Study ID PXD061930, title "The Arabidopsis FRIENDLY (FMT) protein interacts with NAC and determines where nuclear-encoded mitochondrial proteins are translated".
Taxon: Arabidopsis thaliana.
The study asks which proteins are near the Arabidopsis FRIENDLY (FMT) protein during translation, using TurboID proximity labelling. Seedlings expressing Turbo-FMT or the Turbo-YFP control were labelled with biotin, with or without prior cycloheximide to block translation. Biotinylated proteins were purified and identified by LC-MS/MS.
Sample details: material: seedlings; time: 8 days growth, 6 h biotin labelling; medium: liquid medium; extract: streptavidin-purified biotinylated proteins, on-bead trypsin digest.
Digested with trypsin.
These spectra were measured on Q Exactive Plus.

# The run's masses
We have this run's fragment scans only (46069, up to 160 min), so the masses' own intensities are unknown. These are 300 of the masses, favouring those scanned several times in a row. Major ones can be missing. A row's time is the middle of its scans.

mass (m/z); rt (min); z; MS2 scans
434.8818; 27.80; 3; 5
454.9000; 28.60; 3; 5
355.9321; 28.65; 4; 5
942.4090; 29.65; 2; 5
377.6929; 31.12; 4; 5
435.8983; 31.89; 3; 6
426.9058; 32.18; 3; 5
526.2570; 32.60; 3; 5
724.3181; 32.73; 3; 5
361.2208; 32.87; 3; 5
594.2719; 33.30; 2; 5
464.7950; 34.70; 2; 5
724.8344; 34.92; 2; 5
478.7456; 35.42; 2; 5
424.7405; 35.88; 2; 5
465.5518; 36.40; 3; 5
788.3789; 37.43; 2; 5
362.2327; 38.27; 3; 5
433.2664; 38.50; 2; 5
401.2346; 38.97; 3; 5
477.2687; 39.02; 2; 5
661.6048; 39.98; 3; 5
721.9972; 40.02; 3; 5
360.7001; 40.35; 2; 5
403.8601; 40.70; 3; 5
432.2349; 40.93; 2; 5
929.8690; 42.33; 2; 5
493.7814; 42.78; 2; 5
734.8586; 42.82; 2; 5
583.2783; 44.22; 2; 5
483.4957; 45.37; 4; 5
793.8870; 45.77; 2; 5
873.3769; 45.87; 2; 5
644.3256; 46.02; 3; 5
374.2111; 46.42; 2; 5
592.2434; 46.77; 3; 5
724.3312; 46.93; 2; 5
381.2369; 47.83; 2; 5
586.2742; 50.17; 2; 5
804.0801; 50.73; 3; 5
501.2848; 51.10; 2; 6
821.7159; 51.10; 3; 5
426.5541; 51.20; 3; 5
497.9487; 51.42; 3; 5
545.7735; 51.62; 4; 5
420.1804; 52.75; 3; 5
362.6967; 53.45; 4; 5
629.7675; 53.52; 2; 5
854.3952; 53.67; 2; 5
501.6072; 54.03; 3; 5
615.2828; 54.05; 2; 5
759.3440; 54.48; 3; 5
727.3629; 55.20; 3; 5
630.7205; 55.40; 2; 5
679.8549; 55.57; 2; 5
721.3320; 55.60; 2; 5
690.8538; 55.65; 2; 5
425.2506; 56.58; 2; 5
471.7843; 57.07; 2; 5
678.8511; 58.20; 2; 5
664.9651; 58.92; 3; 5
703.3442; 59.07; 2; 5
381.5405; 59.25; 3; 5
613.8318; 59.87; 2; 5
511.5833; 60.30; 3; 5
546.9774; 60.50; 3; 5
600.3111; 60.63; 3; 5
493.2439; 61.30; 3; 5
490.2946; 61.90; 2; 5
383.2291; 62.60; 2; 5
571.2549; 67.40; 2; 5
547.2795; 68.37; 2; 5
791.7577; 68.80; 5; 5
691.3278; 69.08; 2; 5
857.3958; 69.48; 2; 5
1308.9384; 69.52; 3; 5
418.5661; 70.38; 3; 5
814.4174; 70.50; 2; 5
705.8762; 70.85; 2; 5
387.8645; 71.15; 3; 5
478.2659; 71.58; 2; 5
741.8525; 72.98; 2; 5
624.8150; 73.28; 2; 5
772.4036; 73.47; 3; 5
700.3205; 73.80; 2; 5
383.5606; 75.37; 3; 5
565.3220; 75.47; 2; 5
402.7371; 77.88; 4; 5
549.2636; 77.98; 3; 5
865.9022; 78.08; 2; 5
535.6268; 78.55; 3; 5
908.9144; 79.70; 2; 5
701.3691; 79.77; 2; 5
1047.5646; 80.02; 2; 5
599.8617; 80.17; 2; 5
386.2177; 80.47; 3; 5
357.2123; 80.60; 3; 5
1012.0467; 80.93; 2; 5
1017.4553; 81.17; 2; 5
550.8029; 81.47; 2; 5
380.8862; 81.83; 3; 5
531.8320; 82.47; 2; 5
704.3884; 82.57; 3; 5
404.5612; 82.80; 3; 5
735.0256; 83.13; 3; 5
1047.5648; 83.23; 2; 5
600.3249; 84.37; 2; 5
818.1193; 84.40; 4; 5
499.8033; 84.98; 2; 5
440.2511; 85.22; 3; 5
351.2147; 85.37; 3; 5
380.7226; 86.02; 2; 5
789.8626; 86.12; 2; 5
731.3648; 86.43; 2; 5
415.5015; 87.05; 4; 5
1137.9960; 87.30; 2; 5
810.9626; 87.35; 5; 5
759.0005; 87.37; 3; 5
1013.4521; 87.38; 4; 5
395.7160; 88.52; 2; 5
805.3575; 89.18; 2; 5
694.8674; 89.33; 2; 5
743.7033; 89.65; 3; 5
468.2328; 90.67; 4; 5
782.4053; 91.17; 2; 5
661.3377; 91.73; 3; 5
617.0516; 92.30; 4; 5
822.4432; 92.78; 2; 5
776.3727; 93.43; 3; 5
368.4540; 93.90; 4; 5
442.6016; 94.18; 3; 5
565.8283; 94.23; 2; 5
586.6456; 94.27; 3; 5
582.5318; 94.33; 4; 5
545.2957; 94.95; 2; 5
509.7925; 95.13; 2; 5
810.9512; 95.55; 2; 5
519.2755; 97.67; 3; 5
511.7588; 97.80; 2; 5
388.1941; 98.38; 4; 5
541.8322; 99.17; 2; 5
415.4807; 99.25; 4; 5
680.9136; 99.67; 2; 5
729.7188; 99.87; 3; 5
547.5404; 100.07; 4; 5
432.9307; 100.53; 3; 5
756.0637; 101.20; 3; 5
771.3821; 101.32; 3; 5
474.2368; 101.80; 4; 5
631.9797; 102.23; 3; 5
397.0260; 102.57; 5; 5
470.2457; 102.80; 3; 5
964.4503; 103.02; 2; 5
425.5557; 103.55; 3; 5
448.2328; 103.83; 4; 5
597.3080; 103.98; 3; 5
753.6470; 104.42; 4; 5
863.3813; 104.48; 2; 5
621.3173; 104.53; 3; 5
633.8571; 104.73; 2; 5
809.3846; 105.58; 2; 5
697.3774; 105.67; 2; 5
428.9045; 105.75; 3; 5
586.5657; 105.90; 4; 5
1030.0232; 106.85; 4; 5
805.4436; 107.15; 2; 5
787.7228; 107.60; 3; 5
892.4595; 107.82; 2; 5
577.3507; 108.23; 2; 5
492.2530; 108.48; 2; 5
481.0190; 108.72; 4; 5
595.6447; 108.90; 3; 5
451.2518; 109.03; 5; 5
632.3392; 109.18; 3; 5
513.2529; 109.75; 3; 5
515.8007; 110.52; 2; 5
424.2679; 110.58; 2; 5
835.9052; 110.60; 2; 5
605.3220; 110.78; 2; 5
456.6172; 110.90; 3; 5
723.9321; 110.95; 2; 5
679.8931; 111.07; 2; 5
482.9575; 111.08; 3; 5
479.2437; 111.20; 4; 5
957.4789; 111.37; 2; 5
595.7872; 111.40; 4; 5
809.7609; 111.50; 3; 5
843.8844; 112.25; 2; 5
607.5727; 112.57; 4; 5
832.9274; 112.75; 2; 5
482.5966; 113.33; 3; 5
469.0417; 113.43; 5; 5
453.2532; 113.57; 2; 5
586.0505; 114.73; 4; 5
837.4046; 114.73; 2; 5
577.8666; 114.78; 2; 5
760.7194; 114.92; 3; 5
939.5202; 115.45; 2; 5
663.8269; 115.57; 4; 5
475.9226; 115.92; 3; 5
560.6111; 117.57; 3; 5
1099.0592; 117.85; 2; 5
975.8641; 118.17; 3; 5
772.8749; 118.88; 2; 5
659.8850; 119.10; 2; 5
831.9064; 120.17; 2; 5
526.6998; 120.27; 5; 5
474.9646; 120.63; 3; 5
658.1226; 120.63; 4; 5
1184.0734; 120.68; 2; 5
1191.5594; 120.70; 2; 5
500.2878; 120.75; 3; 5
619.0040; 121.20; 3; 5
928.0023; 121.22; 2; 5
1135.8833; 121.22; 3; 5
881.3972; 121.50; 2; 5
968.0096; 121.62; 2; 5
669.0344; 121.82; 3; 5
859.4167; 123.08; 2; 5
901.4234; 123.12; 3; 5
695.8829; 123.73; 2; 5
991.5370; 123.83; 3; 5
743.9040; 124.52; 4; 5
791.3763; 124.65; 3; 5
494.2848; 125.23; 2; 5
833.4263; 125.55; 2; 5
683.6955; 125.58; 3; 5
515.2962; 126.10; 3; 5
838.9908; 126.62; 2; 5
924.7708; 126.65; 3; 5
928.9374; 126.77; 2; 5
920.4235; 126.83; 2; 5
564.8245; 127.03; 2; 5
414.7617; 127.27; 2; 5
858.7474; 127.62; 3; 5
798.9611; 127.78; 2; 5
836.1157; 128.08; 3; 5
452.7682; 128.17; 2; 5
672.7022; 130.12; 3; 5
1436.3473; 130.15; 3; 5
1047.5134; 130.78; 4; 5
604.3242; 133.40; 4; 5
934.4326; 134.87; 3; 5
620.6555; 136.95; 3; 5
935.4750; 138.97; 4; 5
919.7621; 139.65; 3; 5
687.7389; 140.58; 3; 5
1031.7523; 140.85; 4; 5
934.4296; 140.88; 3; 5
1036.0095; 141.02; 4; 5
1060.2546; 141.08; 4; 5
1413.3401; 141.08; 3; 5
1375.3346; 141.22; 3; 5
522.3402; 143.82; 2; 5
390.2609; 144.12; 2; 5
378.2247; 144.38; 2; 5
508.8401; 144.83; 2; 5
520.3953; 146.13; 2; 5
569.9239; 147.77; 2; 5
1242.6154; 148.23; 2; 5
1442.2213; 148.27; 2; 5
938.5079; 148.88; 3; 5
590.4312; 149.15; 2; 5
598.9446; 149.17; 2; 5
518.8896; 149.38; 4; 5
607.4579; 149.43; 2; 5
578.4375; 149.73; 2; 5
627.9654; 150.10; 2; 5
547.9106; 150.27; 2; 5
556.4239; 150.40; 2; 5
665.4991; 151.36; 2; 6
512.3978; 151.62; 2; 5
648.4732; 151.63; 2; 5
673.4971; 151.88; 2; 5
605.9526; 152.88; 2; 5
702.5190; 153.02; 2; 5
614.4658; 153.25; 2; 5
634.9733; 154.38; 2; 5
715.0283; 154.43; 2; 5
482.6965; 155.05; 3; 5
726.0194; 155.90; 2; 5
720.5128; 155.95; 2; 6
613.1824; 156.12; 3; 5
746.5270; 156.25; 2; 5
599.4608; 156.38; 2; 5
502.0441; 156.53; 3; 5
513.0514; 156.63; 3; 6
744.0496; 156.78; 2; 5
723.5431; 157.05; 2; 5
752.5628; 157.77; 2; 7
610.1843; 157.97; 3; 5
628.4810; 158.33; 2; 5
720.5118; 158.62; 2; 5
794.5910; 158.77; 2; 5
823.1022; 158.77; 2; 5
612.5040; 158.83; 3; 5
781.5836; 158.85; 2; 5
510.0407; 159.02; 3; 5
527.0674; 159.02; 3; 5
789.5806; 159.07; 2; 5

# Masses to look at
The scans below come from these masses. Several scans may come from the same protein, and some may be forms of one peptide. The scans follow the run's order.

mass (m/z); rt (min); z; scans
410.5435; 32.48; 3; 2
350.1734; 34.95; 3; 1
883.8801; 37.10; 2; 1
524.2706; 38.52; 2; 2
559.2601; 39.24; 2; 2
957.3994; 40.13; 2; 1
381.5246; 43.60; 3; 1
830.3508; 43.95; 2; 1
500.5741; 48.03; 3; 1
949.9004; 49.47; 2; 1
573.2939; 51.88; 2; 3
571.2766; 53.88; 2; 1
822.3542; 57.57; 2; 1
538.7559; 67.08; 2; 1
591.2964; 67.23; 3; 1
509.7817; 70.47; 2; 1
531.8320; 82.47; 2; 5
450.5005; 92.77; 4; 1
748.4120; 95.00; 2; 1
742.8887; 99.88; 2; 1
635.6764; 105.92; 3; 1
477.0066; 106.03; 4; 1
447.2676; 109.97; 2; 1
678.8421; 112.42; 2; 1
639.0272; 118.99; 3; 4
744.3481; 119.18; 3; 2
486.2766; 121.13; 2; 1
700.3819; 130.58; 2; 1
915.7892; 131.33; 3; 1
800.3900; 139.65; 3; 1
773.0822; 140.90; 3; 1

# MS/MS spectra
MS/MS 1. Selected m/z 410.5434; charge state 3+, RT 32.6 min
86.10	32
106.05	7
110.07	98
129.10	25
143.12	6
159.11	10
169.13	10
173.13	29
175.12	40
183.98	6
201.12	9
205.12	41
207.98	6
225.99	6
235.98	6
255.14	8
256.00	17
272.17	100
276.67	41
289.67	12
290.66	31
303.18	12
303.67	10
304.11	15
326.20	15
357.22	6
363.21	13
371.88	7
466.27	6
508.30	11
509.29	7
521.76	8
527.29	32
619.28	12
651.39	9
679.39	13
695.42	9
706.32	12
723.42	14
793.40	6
Peptide: SLRTS(+79.97)PVHPR
Chance of being right: 85%
Other candidates: SLRT(+79.97)SPVHPR (15%)
Ion assignments for the leading candidate: immonium L/I = 86.10, immonium H = 110.07, a2 = 173.13, y1 = 175.12, b2 = 201.12, y3^2+ = 205.12, y2-NH3 = 255.14, y2 = 272.17, y5^2+ = 303.18, b3 = 357.22, y8-H3PO4^2+ = 466.27, y4 = 508.30, b5-H3PO4 = 527.29, b7-H3PO4 = 723.42

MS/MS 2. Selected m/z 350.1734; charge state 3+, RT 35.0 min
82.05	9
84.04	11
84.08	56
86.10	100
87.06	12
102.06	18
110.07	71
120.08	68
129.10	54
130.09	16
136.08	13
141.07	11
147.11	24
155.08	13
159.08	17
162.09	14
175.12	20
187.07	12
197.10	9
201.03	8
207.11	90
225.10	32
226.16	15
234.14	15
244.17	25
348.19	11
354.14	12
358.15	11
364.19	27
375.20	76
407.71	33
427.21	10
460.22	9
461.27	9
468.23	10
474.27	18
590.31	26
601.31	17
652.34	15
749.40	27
Peptide: SFSHELNSK
Chance of being right: 99%
Other candidates: none
Ion assignments: immonium E-H2O = 84.04, immonium K-NH3 = 84.08, immonium L/I = 86.10, immonium N = 87.06, immonium E = 102.06, immonium H = 110.07, immonium F = 120.08, y1-H2O = 129.10, y1-NH3 = 130.09, y1 = 147.11, int SH-CO = 197.10, a2 = 207.11, int SH = 225.10, y2 = 234.14, y3 = 348.19, int SHE = 354.14, y6^2+ = 364.19, y7^2+ = 407.71, y4 = 461.27, y5 = 590.31

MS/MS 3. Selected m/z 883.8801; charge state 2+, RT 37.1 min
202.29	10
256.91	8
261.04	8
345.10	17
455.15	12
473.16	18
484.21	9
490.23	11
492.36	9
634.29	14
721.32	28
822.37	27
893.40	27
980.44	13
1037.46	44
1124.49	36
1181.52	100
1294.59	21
Peptide: GADGGDLGSGSATSGSGSGNR
Chance of being right: 99%
Other candidates: none
Ion assignments: int DGGD = 345.10, b6-H2O = 455.15, b6 = 473.16, y5 = 490.23, y7 = 634.29, y8 = 721.32, y9 = 822.37, y10 = 893.40, y11 = 980.44, y12 = 1037.46, y13 = 1124.49, y14 = 1181.52, y15 = 1294.59

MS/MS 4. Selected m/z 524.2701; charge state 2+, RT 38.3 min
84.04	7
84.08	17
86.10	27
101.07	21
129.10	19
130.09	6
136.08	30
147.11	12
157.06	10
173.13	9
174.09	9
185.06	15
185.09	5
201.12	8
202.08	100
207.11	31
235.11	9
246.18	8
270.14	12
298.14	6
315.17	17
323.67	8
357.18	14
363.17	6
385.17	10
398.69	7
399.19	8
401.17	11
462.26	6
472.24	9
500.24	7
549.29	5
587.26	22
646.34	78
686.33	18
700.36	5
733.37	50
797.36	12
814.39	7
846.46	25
Peptide: SNLSPSSEVK
Chance of being right: 99%
Other candidates: none
Ion assignments: immonium E-H2O = 84.04, immonium K-NH3 = 84.08, immonium L/I = 86.10, y1-H2O = 129.10, y1-NH3 = 130.09, y1 = 147.11, int LS-CO = 173.13, a2 = 174.09, b2-NH3 = 185.06, int SP = 185.09, int LS = 201.12, b2 = 202.08, y2 = 246.18, b3-NH3 = 298.14, b3 = 315.17, y6^2+ = 323.67, b4-NH3 = 385.17, int PSSE = 401.17, y4 = 462.26, y9-NH3^2+ = 472.24, int PSSEV = 500.24, y5 = 549.29, y6 = 646.34, y7 = 733.37, y8 = 846.46

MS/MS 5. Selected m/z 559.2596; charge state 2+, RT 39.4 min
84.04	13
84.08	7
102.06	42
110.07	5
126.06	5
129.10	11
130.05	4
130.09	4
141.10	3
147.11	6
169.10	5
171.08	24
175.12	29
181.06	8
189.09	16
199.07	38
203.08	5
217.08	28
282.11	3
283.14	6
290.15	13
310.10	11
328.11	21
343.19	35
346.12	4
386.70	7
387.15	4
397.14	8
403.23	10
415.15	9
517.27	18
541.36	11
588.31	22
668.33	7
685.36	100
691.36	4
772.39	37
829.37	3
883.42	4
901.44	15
Peptide: ESESPANIDR
Chance of being right: 99%
Other candidates: none
Ion assignments: immonium E-H2O = 84.04, a1 = 102.06, int PA-CO = 141.10, int PA = 169.10, y1 = 175.12, a2 = 189.09, b2-H2O = 199.07, b2 = 217.08, int PAN = 283.14, y2 = 290.15, b3-H2O = 328.11, y6^2+ = 343.19, b3 = 346.12, y7^2+ = 386.70, y3 = 403.23, b4-H2O = 415.15, y4 = 517.27, y5 = 588.31, y6-NH3 = 668.33, y6 = 685.36, y7 = 772.39, y8 = 901.44

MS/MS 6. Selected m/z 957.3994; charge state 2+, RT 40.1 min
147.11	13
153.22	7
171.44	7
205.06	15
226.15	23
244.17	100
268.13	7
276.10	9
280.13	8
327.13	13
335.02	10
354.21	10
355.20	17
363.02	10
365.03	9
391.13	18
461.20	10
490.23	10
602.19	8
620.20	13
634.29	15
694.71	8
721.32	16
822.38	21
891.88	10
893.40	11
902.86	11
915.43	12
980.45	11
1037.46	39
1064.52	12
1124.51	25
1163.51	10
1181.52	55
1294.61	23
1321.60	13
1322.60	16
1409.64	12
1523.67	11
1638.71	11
Compared with scan 3, this peptide measures about 147.04 Da heavier. The peaks in common include that scan's y8, y9, y10, y11, y12, y13, y14 and y15. Moved by the same mass: scan 3's b6 to 620.20 (b7 here).
Peptide: M(+15.99)GADGGDLGSGSATSGSGSGNR
Chance of being right: 99%
Other candidates: none
Ion assignments: b2 = 205.06, b3 = 276.10, b4-CH4SO = 327.13, b4 = 391.13, y5 = 490.23, b7-H2O = 602.19, b7 = 620.20, y7 = 634.29, y8 = 721.32, y9 = 822.38, y10 = 893.40, y11 = 980.45, y12 = 1037.46, y13 = 1124.51, y14-H2O = 1163.51, y14 = 1181.52, y15 = 1294.61, y16 = 1409.64, y18 = 1523.67, y19 = 1638.71

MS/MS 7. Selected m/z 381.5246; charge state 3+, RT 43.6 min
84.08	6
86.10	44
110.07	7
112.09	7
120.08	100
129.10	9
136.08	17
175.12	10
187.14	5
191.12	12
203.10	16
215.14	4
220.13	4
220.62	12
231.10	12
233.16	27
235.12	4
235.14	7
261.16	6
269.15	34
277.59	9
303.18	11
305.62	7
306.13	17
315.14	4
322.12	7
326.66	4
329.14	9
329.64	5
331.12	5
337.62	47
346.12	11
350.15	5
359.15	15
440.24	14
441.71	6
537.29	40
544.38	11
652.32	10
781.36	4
Peptide: FLTEDPHQR
Chance of being right: 99%
Other candidates: none
Ion assignments: immonium L/I = 86.10, immonium H = 110.07, immonium R-NH3 = 112.09, immonium F = 120.08, y1 = 175.12, int LT-CO = 187.14, int TE-CO = 203.10, int LT = 215.14, y3^2+ = 220.62, int TE = 231.10, a2 = 233.16, int PH = 235.12, b2 = 261.16, y4^2+ = 269.15, y2 = 303.18, y5^2+ = 326.66, int TED = 346.12, int DPH = 350.15, y3 = 440.24, y7^2+ = 441.71, y4 = 537.29, y5 = 652.32, y6 = 781.36

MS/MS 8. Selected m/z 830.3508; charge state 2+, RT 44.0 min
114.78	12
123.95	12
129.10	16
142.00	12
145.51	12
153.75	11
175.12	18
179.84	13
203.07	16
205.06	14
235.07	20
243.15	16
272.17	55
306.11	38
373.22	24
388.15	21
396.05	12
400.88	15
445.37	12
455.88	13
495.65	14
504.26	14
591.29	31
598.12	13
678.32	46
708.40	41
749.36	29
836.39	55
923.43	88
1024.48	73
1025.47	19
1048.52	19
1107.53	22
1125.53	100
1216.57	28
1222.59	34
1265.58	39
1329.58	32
Peptide: SDQGM(+15.99)TTSSASSMTPR
Chance of being right: 99%
Other candidates: none
Ion assignments: y1 = 175.12, b2 = 203.07, int GM(+15.99) = 205.06, y2 = 272.17, int GM(+15.99)T = 306.11, y3 = 373.22, b4 = 388.15, y4 = 504.26, y5 = 591.29, y6 = 678.32, y7 = 749.36, y8 = 836.39, y9 = 923.43, y10 = 1024.48, y11 = 1125.53, y13-CH4SO = 1265.58, y13 = 1329.58

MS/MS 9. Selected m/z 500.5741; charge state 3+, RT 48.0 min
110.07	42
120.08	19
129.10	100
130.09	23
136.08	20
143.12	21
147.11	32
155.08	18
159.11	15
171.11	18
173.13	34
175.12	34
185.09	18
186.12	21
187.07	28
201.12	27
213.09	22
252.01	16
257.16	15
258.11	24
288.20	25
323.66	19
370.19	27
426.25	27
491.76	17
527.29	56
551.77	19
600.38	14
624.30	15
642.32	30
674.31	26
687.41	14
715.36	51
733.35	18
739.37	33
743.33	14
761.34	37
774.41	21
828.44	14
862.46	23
Peptide: SDRDSLSPDTGPPR
Chance of being right: 90%
Other candidates: none
Ion assignments: y1 = 175.12, y7^2+ = 370.19, y4 = 426.25, y5 = 527.29, y6-H2O = 624.30, y6 = 642.32, b6 = 674.31, a7 = 733.35, y7 = 739.37, b7-H2O = 743.33, b7 = 761.34

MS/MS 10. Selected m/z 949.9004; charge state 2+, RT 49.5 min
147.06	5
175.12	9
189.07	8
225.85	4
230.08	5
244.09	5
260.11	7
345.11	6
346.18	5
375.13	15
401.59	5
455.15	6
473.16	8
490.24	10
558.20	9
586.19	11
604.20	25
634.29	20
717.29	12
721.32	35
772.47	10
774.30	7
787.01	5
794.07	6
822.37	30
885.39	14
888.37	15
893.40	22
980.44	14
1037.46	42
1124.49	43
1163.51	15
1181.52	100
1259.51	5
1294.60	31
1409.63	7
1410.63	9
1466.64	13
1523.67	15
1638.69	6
Peptide: MGADGGDLGSGSATSGSGSGNR picked at isotope +1
Chance of being right: 99%
Other candidates: none
Ion assignments: y1 = 175.12, b2 = 189.07, int DGG = 230.08, int GAD = 244.09, b3 = 260.11, int DGGD = 345.11, y3 = 346.18, b4 = 375.13, y5 = 490.24, b7-H2O = 586.19, b7 = 604.20, y7 = 634.29, b8 = 717.29, y8 = 721.32, b9 = 774.30, y9 = 822.37, y10 = 893.40, y11 = 980.44, y12 = 1037.46, y13 = 1124.49, y14-H2O = 1163.51, y14 = 1181.52, y15 = 1294.60, y16 = 1409.63, y16 13C = 1410.63, y17 = 1466.64, y18 = 1523.67, y19 = 1638.69

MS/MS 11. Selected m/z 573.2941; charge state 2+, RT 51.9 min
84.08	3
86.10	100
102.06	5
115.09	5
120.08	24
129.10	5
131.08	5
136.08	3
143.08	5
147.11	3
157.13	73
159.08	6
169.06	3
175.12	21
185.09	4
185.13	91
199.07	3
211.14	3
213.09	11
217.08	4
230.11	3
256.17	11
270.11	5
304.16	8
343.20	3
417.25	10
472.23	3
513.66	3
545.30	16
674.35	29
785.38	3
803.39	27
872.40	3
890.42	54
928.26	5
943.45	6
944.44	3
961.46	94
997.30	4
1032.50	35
Peptide: LAASEEQLER
Chance of being right: 99%
Other candidates: none
Ion assignments: immonium L/I = 86.10, immonium E = 102.06, int AA-CO = 115.09, int AS-CO = 131.08, int AA = 143.08, a2 = 157.13, int AS = 159.08, y1 = 175.12, b2 = 185.13, int SE-H2O = 199.07, int SE = 217.08, int AAS = 230.11, b3 = 256.17, y2 = 304.16, b4 = 343.20, y3 = 417.25, y8-H2O^2+ = 472.23, y4 = 545.30, y5 = 674.35, y6-H2O = 785.38, y6 = 803.39, y7-H2O = 872.40, y7 = 890.42, y8-H2O = 943.45, y8-NH3 = 944.44, y8 = 961.46, y9 = 1032.50

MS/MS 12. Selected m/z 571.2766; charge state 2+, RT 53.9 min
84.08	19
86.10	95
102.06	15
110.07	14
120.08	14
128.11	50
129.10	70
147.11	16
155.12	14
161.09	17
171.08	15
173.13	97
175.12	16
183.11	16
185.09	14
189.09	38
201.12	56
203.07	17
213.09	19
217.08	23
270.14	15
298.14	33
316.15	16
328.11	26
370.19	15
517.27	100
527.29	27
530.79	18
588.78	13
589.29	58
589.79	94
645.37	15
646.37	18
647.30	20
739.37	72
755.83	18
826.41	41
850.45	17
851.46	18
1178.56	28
Compared with scan 9, the neutral mass is about 358.16 Da lighter. Shared peaks include scan 9's y1, y5, y7 and y7^2+. Shifted by that mass: that scan's b6 to 316.15 (b3 here).
Peptide: DSLSPDTGPPR
Chance of being right: 99%
Other candidates: none
Ion assignments: immonium L/I = 86.10, y1 = 175.12, b2 = 203.07, b3-H2O = 298.14, b3 = 316.15, y7^2+ = 370.19, y5 = 527.29, y7 = 739.37, y8 = 826.41

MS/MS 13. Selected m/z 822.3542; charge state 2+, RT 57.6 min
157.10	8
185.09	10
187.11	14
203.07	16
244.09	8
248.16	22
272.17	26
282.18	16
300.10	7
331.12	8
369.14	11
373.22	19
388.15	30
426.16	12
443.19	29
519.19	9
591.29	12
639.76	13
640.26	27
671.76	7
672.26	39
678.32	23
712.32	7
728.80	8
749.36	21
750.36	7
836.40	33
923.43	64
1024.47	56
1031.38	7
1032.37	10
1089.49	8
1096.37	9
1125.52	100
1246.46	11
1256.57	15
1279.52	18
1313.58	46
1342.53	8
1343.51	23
Against scan 8, this peptide measures about 15.99 Da lighter. The peaks in common include that scan's y3, y5, y6, y7, y8, y9, y10 and y11. Shifted by that mass: that scan's y13 to 1313.58.
Peptide: SDQGMTTSSASSMTPR
Chance of being right: 99%
Other candidates: none
Ion assignments: b2 = 203.07, int DQ = 244.09, y2 = 272.17, b3 = 331.12, y3 = 373.22, b4 = 388.15, b5 = 519.19, y5 = 591.29, y6 = 678.32, y14-H2O^2+ = 712.32, y7 = 749.36, y8 = 836.40, y9 = 923.43, y10 = 1024.47, y11 = 1125.52, y12 = 1256.57, y13 = 1313.58

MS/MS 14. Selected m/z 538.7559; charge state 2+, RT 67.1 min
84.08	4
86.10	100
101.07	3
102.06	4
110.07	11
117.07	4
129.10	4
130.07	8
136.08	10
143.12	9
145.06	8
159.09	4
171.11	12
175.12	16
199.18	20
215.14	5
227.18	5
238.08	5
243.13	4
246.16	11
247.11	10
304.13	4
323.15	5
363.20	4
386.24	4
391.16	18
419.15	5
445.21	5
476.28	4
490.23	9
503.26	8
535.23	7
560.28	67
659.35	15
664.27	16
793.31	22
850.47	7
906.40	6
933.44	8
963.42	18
Peptide: LGLEENMDR
Chance of being right: 99%
Other candidates: none
Ion assignments: immonium L/I = 86.10, immonium E = 102.06, a2 = 143.12, b2 = 171.11, y1 = 175.12, int LE-CO = 215.14, int LE = 243.13, y4 = 535.23, y5 = 664.27, y6 = 793.31, y7 = 906.40, y8 = 963.42

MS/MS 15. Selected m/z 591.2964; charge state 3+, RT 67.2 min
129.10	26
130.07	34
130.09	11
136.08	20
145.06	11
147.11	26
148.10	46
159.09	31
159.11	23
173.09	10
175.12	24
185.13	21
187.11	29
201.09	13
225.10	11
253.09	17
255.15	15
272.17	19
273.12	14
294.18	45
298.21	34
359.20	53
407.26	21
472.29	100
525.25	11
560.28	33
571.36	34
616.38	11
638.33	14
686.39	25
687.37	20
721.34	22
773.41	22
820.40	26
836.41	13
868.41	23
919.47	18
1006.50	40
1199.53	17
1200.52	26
Peptide: VSNSHLTEESDVLSPR picked at isotope +2
Chance of being right: 99%
Other candidates: none
Ion assignments: a2 = 159.11, y1 = 175.12, b2 = 187.11, int SH = 225.10, y2-NH3 = 255.15, y2 = 272.17, y3 = 359.20, y4 = 472.29, b5 = 525.25, y5 = 571.36, b6 = 638.33, y6 = 686.39, y7 = 773.41, b8 = 868.41, b11 = 1199.53

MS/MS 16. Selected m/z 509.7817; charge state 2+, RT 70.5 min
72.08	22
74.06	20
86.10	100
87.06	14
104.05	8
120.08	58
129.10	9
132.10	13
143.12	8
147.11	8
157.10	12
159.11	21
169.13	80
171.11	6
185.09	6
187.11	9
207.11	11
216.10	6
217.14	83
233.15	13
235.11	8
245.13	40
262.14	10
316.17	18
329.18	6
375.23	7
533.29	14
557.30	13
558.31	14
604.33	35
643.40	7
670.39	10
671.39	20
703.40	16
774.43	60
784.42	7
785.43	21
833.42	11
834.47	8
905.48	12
Peptide: LMAVAGTLDK
Chance of being right: 99%
Other candidates: none
Ion assignments: immonium V = 72.08, immonium T = 74.06, immonium L/I = 86.10, immonium M = 104.05, y1-H2O = 129.10, int AV-CO = 143.12, y1 = 147.11, int AV = 171.11, a2 = 217.14, b2 = 245.13, y2 = 262.14, b3 = 316.17, int VAGT = 329.18, y3 = 375.23, y5 = 533.29, y6 = 604.33, y7 = 703.40, y8 = 774.43, y9 = 905.48

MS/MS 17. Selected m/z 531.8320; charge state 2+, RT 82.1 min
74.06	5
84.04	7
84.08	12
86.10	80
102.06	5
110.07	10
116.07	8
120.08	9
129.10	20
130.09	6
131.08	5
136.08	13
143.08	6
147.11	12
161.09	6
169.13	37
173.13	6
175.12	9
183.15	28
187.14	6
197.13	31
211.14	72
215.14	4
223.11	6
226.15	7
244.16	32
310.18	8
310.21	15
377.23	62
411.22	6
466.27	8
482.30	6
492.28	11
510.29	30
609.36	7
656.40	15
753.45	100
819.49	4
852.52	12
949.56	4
Peptide: VPLTTKYLK
Chance of being right: 80%
Other candidates: none
Ion assignments: immonium T = 74.06, immonium K-NH3 = 84.08, immonium L/I = 86.10, y1-H2O = 129.10, y1-NH3 = 130.09, immonium Y = 136.08, y1 = 147.11, a2 = 169.13, int PL-CO = 183.15, int LT-CO = 187.14, b2 = 197.13, int PL = 211.14, int LT = 215.14, b3 = 310.21, y6^2+ = 377.23, y8^2+ = 482.30, y6 = 753.45

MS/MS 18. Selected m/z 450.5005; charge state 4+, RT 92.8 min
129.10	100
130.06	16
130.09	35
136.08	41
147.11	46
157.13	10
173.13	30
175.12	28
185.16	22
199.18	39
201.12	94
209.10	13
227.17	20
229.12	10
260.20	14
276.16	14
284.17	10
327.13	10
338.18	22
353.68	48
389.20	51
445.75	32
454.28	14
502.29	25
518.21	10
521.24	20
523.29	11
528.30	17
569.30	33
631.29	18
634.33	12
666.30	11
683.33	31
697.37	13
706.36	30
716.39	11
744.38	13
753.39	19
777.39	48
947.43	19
Peptide: DLKPDNLLIAHDGHIK
Chance of being right: 99%
Other candidates: none
Ion assignments: y1-H2O = 129.10, y1-NH3 = 130.09, y1 = 147.11, int LL-CO = 199.18, a2 = 201.12, int AH = 209.10, int LL = 227.17, b2 = 229.12, y2 = 260.20, int PDN = 327.13, y6^2+ = 353.68, y7^2+ = 389.20, y8^2+ = 445.75, y4 = 454.28, y9^2+ = 502.29, b6-NH3 = 666.30, b6 = 683.33, y6 = 706.36, y7 = 777.39

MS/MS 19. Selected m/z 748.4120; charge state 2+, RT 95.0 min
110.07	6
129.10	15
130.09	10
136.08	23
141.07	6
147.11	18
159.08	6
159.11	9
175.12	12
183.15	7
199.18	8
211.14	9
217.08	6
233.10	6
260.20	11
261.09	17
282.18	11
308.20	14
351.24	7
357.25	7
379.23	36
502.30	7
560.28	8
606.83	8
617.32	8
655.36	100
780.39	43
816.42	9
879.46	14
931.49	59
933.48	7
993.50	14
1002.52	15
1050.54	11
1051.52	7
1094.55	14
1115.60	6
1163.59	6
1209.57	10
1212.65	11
Peptide: SVPPLAPPENYAIK
Chance of being right: 99%
Other candidates: none
Ion assignments: y1-H2O = 129.10, y1-NH3 = 130.09, immonium Y = 136.08, y1 = 147.11, a2 = 159.11, int PL-CO = 183.15, int PL = 211.14, y2 = 260.20, int PLA = 282.18, int PPL = 308.20, int PPLA = 379.23, y11^2+ = 606.83, y12^2+ = 655.36, y7-H2O = 816.42, y8 = 931.49, b10 = 1002.52, y10 = 1115.60, y11 = 1212.65

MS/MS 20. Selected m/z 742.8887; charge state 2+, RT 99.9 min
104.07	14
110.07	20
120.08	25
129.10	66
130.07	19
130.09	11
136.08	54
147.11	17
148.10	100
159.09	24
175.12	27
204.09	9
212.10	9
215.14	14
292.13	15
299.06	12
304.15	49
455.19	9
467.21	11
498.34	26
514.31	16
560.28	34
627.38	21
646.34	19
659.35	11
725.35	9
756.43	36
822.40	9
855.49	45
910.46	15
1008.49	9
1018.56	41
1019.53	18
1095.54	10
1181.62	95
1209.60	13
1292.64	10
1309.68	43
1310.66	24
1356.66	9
Peptide: KFDALTVETFGTR
Chance of being right: 90%
Other candidates: none
Ion assignments: immonium F = 120.08, y1 = 175.12, b6-NH3 = 659.35, y8 = 910.46, a11 = 1181.62, b11 = 1209.60, b12-H2O = 1292.64, b12 = 1310.66, y12 = 1356.66

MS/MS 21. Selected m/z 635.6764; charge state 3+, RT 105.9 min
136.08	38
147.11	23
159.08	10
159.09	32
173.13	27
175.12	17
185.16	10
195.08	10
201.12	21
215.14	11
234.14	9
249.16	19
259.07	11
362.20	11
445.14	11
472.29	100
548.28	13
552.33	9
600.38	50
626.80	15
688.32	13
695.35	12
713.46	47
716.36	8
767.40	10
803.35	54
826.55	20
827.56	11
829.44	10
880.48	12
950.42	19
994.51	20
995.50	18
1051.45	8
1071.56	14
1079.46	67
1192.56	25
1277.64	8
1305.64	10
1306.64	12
Peptide: DRTSIDDFEIIKPISR
Chance of being right: 99%
Other candidates: none
Ion assignments: int SI-CO = 173.13, y1 = 175.12, int SI = 201.12, y4 = 472.29, y5 = 600.38, b6 = 688.32, y6 = 713.46, b7 = 803.35, y7 = 826.55, b8 = 950.42, b9 = 1079.46, b10 = 1192.56, a11 = 1277.64, b11 = 1305.64, b11 13C = 1306.64

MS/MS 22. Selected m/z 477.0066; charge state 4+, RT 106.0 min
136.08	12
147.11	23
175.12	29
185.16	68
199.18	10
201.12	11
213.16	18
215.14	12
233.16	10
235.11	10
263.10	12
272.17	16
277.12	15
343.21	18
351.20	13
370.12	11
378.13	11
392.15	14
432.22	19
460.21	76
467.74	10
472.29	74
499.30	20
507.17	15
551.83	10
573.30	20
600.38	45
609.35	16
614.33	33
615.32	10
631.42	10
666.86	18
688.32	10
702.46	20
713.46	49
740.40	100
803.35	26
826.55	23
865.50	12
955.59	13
Same neutral mass as scan 21, in a different charge state and at about the same time. Shared peaks include that scan's b6, b7, y1, y4, y5, y6 and y7.
Peptide: DRTSIDDFEIIKPISR
Chance of being right: 99%
Other candidates: none
Ion assignments: y1 = 175.12, int SI = 201.12, int DF-CO = 235.11, int DF = 263.10, int FE = 277.12, int DDF = 378.13, int DFE = 392.15, a4 = 432.22, b4 = 460.21, y4 = 472.29, int DDFE = 507.17, y9^2+ = 551.83, b5 = 573.30, y5 = 600.38, y10^2+ = 609.35, y11^2+ = 666.86, b6 = 688.32, y6 = 713.46, b7 = 803.35, y7 = 826.55, y8 = 955.59

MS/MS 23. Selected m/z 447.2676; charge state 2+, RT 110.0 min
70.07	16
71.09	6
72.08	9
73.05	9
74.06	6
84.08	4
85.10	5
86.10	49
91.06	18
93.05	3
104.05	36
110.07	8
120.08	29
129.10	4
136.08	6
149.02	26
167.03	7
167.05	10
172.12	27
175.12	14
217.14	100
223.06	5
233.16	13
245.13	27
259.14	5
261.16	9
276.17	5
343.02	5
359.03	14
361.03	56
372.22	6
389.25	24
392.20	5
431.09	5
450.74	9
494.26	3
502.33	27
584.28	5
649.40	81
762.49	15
Peptide: MLFILTR
Chance of being right: 99%
Other candidates: none
Ion assignments: immonium T = 74.06, immonium L/I = 86.10, immonium M = 104.05, immonium F = 120.08, y1 = 175.12, a2 = 217.14, int LF-CO = 233.16, b2 = 245.13, y2-NH3 = 259.14, int LF = 261.16, y2 = 276.17, y3-NH3 = 372.22, y3 = 389.25, b3 = 392.20, y4 = 502.33, y5 = 649.40, y6 = 762.49

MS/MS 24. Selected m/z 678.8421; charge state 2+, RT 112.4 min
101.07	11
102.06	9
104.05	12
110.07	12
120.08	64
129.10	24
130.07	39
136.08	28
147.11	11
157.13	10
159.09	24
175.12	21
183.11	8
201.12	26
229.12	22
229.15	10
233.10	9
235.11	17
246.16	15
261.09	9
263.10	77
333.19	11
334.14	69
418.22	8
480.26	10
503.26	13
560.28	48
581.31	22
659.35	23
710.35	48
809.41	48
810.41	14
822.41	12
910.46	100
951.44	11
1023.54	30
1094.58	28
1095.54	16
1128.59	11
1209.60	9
Peptide: FDALTVETFGTR
Chance of being right: 99%
Other candidates: none
Ion assignments: immonium E = 102.06, immonium F = 120.08, y1 = 175.12, int TV-H2O = 183.11, int TV = 201.12, int VE = 229.12, a2 = 235.11, b2 = 263.10, y3 = 333.19, b3 = 334.14, y4 = 480.26, y5 = 581.31, y6 = 710.35, y7 = 809.41, y8 = 910.46, y9 = 1023.54, y10 = 1094.58

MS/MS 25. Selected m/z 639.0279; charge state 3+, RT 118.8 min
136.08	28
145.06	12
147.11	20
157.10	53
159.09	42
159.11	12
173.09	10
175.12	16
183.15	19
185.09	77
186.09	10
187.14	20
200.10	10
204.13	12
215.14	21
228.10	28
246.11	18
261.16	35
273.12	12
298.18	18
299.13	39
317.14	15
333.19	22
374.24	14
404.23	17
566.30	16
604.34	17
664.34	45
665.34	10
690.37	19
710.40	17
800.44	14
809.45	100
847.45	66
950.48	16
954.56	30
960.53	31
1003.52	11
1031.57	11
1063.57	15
Peptide: SPIPTPRPDPIEQILGGK
Chance of being right: 90%
Other candidates: none
Ion assignments: y1 = 147.11, a2 = 157.10, b2 = 185.09, y2 = 204.13, y3 = 261.16, b3 = 298.18, y4 = 374.24, int PTPRPD = 664.34, y13^2+ = 710.40, y15-H2O^2+ = 800.44, y15^2+ = 809.45, y9 = 954.56

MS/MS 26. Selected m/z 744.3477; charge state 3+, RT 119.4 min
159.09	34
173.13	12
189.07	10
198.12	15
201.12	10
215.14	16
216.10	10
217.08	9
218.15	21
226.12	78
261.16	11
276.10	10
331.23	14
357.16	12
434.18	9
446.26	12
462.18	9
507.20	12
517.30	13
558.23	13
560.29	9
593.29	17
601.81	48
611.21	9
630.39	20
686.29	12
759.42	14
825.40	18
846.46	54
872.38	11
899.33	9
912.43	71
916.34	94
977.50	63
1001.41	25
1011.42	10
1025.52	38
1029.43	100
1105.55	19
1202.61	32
Peptide: GTFHDQDDIPQMSELADIAK
Chance of being right: 99%
Other candidates: none
Ion assignments: int PQ-CO = 198.12, y2-NH3 = 201.12, int SE = 217.08, y2 = 218.15, int PQ = 226.12, y3 = 331.23, int PQM = 357.16, y4 = 446.26, y5 = 517.30, b5 = 558.23, y11-NH3^2+ = 593.29, y11^2+ = 601.81, y6 = 630.39, b6 = 686.29, y7 = 759.42, y8 = 846.46, b8-NH3 = 899.33, b8 = 916.34, y9 = 977.50, b9-H2O = 1011.42, b9 = 1029.43, y10 = 1105.55, y11 = 1202.61

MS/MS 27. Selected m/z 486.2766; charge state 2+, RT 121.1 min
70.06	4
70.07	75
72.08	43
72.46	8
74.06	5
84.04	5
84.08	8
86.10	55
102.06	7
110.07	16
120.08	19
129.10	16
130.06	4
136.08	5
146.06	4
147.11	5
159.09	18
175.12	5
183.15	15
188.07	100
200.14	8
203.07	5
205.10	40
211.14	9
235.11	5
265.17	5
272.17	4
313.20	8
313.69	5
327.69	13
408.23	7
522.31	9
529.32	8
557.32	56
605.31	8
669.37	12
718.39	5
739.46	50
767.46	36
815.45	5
Peptide: GVRPFPLW
Chance of being right: 95%
Other candidates: none
Ion assignments: immonium P = 70.07, immonium V = 72.08, immonium L/I = 86.10, immonium F = 120.08, a2 = 129.10, immonium W = 159.09, int PL-CO = 183.15, y1 = 205.10, int PL = 211.14, b3 = 313.20, b6^2+ = 327.69, y6^2+ = 408.23, a5 = 529.32, b5 = 557.32, a7 = 739.46, b7 = 767.46, y6 = 815.45

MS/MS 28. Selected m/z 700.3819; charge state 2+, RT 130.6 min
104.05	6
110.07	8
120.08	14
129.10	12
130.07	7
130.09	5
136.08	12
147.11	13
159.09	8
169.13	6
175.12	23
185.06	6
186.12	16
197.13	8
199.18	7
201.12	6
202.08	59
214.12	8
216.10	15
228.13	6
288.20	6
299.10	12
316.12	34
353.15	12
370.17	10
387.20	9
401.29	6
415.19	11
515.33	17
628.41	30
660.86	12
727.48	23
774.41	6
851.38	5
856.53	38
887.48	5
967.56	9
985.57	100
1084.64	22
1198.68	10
Peptide: SNNVEEVLNLIR
Chance of being right: 99%
Other candidates: none
Ion assignments: y1 = 175.12, b2-NH3 = 185.06, int NV-CO = 186.12, b2 = 202.08, int NV = 214.12, int LN = 228.13, y2 = 288.20, b3-NH3 = 299.10, b3 = 316.12, a4 = 387.20, y3 = 401.29, b4 = 415.19, y4 = 515.33, y5 = 628.41, y6 = 727.48, y7 = 856.53, y8-H2O = 967.56, y8 = 985.57, y9 = 1084.64, y10 = 1198.68

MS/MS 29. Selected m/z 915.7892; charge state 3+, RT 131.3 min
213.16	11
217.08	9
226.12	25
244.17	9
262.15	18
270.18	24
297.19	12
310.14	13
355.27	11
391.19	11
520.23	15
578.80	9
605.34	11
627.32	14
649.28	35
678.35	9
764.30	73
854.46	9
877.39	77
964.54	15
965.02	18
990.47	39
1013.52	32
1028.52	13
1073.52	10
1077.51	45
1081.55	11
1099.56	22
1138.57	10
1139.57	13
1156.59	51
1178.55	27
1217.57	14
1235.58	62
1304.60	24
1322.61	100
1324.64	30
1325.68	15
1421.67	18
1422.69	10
Peptide: VGLINSTDDLAGPAVSGTSLLDEEESR
Chance of being right: 99%
Other candidates: none
Ion assignments: int TD = 217.08, int AGP = 226.12, y2 = 262.15, b3 = 270.18, y3 = 391.19, y4 = 520.23, y5 = 649.28, y6 = 764.30, y7 = 877.39, y8 = 990.47, b10 = 1028.52, y9 = 1077.51, b11-H2O = 1081.55, b11 = 1099.56, b12-H2O = 1138.57, b12-NH3 = 1139.57, b12 = 1156.59, y10 = 1178.55, y11-H2O = 1217.57, y11 = 1235.58, y12-H2O = 1304.60, y12 = 1322.61, y13 = 1421.67

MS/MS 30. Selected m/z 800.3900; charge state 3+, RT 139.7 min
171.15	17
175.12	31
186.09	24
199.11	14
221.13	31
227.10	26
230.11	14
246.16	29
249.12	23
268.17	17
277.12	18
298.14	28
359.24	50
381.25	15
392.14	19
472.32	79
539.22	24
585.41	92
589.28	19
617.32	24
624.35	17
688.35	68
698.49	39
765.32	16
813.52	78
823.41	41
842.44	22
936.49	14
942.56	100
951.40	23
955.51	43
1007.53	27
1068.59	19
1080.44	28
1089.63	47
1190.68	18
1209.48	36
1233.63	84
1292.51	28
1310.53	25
Peptide: NAESHPEWEETFEDLLILAR
Chance of being right: 99%
Other candidates: none
Ion assignments: y1 = 175.12, b2 = 186.09, int PE-CO = 199.11, int TF-CO = 221.13, int PE = 227.10, y2 = 246.16, int TF = 249.12, int FE = 277.12, y3 = 359.24, int FED = 392.14, y4 = 472.32, b5 = 539.22, y5 = 585.41, y6 = 698.49, b7 = 765.32, y7 = 813.52, y8 = 942.56, b8 = 951.40, b9 = 1080.44, y9 = 1089.63, y10 = 1190.68, b10 = 1209.48, b11-H2O = 1292.51, b11 = 1310.53

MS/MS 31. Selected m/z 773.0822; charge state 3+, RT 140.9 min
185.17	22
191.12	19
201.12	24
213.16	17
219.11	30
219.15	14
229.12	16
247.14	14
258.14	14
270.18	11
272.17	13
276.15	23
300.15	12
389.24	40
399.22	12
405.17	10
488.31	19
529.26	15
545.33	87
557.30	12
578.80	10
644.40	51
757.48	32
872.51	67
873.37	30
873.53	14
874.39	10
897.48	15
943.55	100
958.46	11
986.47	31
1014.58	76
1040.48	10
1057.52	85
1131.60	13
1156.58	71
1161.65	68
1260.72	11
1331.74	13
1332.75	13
Peptide: AKEEVNSDLAVFAADLVGVLEK
Chance of being right: 99%
Other candidates: none
Ion assignments: int LV-CO = 185.17, int FA-CO = 191.12, int EV-CO = 201.12, int LV = 213.16, int FA = 219.11, int VF-CO = 219.15, int EV = 229.12, int VF = 247.14, y2-H2O = 258.14, int LVG = 270.18, y2 = 276.15, int DLA = 300.15, y3 = 389.24, int DLAV = 399.22, int FAAD = 405.17, y4 = 488.31, b10^2+ = 529.26, y5 = 545.33, b5 = 557.30, b11^2+ = 578.80, y6 = 644.40, y7 = 757.48, y8 = 872.51, y9 = 943.55, b9 = 986.47, y10 = 1014.58, b10-NH3 = 1040.48, b10 = 1057.52, b11 = 1156.58, y11 = 1161.65, y12 = 1260.72

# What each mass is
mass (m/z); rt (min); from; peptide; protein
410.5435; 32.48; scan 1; SLRTS(+79.97)PVHPR (site uncertain); IREH1
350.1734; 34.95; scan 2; SFSHELNSK; IREH1 (or a close relative)
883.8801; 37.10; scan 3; GADGGDLGSGSATSGSGSGNR; IREH1
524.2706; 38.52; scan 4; SNLSPSSEVK; IREH1
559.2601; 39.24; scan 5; ESESPANIDR; IREH1
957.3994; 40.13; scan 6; M(+15.99)GADGGDLGSGSATSGSGSGNR; IREH1
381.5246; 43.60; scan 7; FLTEDPHQR; IREH1
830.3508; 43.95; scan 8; SDQGM(+15.99)TTSSASSMTPR; IREH1
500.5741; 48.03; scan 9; SDRDSLSPDTGPPR; IREH1
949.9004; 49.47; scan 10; MGADGGDLGSGSATSGSGSGNR picked at isotope +1; IREH1
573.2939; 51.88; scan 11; LAASEEQLER; IREH1
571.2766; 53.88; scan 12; DSLSPDTGPPR; IREH1
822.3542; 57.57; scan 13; SDQGMTTSSASSMTPR; IREH1
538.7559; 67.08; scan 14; LGLEENMDR; IREH1
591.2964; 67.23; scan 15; VSNSHLTEESDVLSPR picked at isotope +2; IREH1
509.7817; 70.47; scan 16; LMAVAGTLDK; IREH1
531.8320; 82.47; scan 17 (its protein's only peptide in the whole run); VPLTTKYLK (uncertain); Uncharacterized protein (A0A178VGN7), if the peptide is right (rests on one peptide)
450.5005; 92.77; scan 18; DLKPDNLLIAHDGHIK; IREH1
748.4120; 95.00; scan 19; SVPPLAPPENYAIK; IREH1
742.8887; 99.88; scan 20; KFDALTVETFGTR; IREH1
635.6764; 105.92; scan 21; DRTSIDDFEIIKPISR; IREH1
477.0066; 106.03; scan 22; DRTSIDDFEIIKPISR; IREH1
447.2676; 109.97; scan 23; MLFILTR; IREH1 (or a close relative)
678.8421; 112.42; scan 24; FDALTVETFGTR; IREH1
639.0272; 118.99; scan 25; SPIPTPRPDPIEQILGGK; IREH1
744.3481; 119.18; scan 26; GTFHDQDDIPQMSELADIAK; IREH1
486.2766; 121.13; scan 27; GVRPFPLW; IREH1 (or a close relative)
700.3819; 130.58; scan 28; SNNVEEVLNLIR; IREH1
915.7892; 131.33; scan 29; VGLINSTDDLAGPAVSGTSLLDEEESR; IREH1
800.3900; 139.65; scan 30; NAESHPEWEETFEDLLILAR; IREH1
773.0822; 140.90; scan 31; AKEEVNSDLAVFAADLVGVLEK; IREH1

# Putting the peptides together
- Scans 1, 2, 3, 4, 5, 6, 7, 8, 9, 10, 11, 12, 13, 14, 15, 16, 18, 19, 20, 21, 22, 23, 24, 25, 26, 27, 28, 29, 30 and 31: 27 peptides of Probable serine/threonine protein kinase IREH1 (IREH1, F4J6F6). These scans cover residues 94-103, 157-178, 187-195, 203-216, 296-312, 317-328, 334-375, 415-421, 492-515, 638-647, 669-684, 728-781, 812-824, 865-890, 1005-1020, 1029-1065 and 1148-1156 of its 1296 residues. 3 of the peptides could also come from a close relative.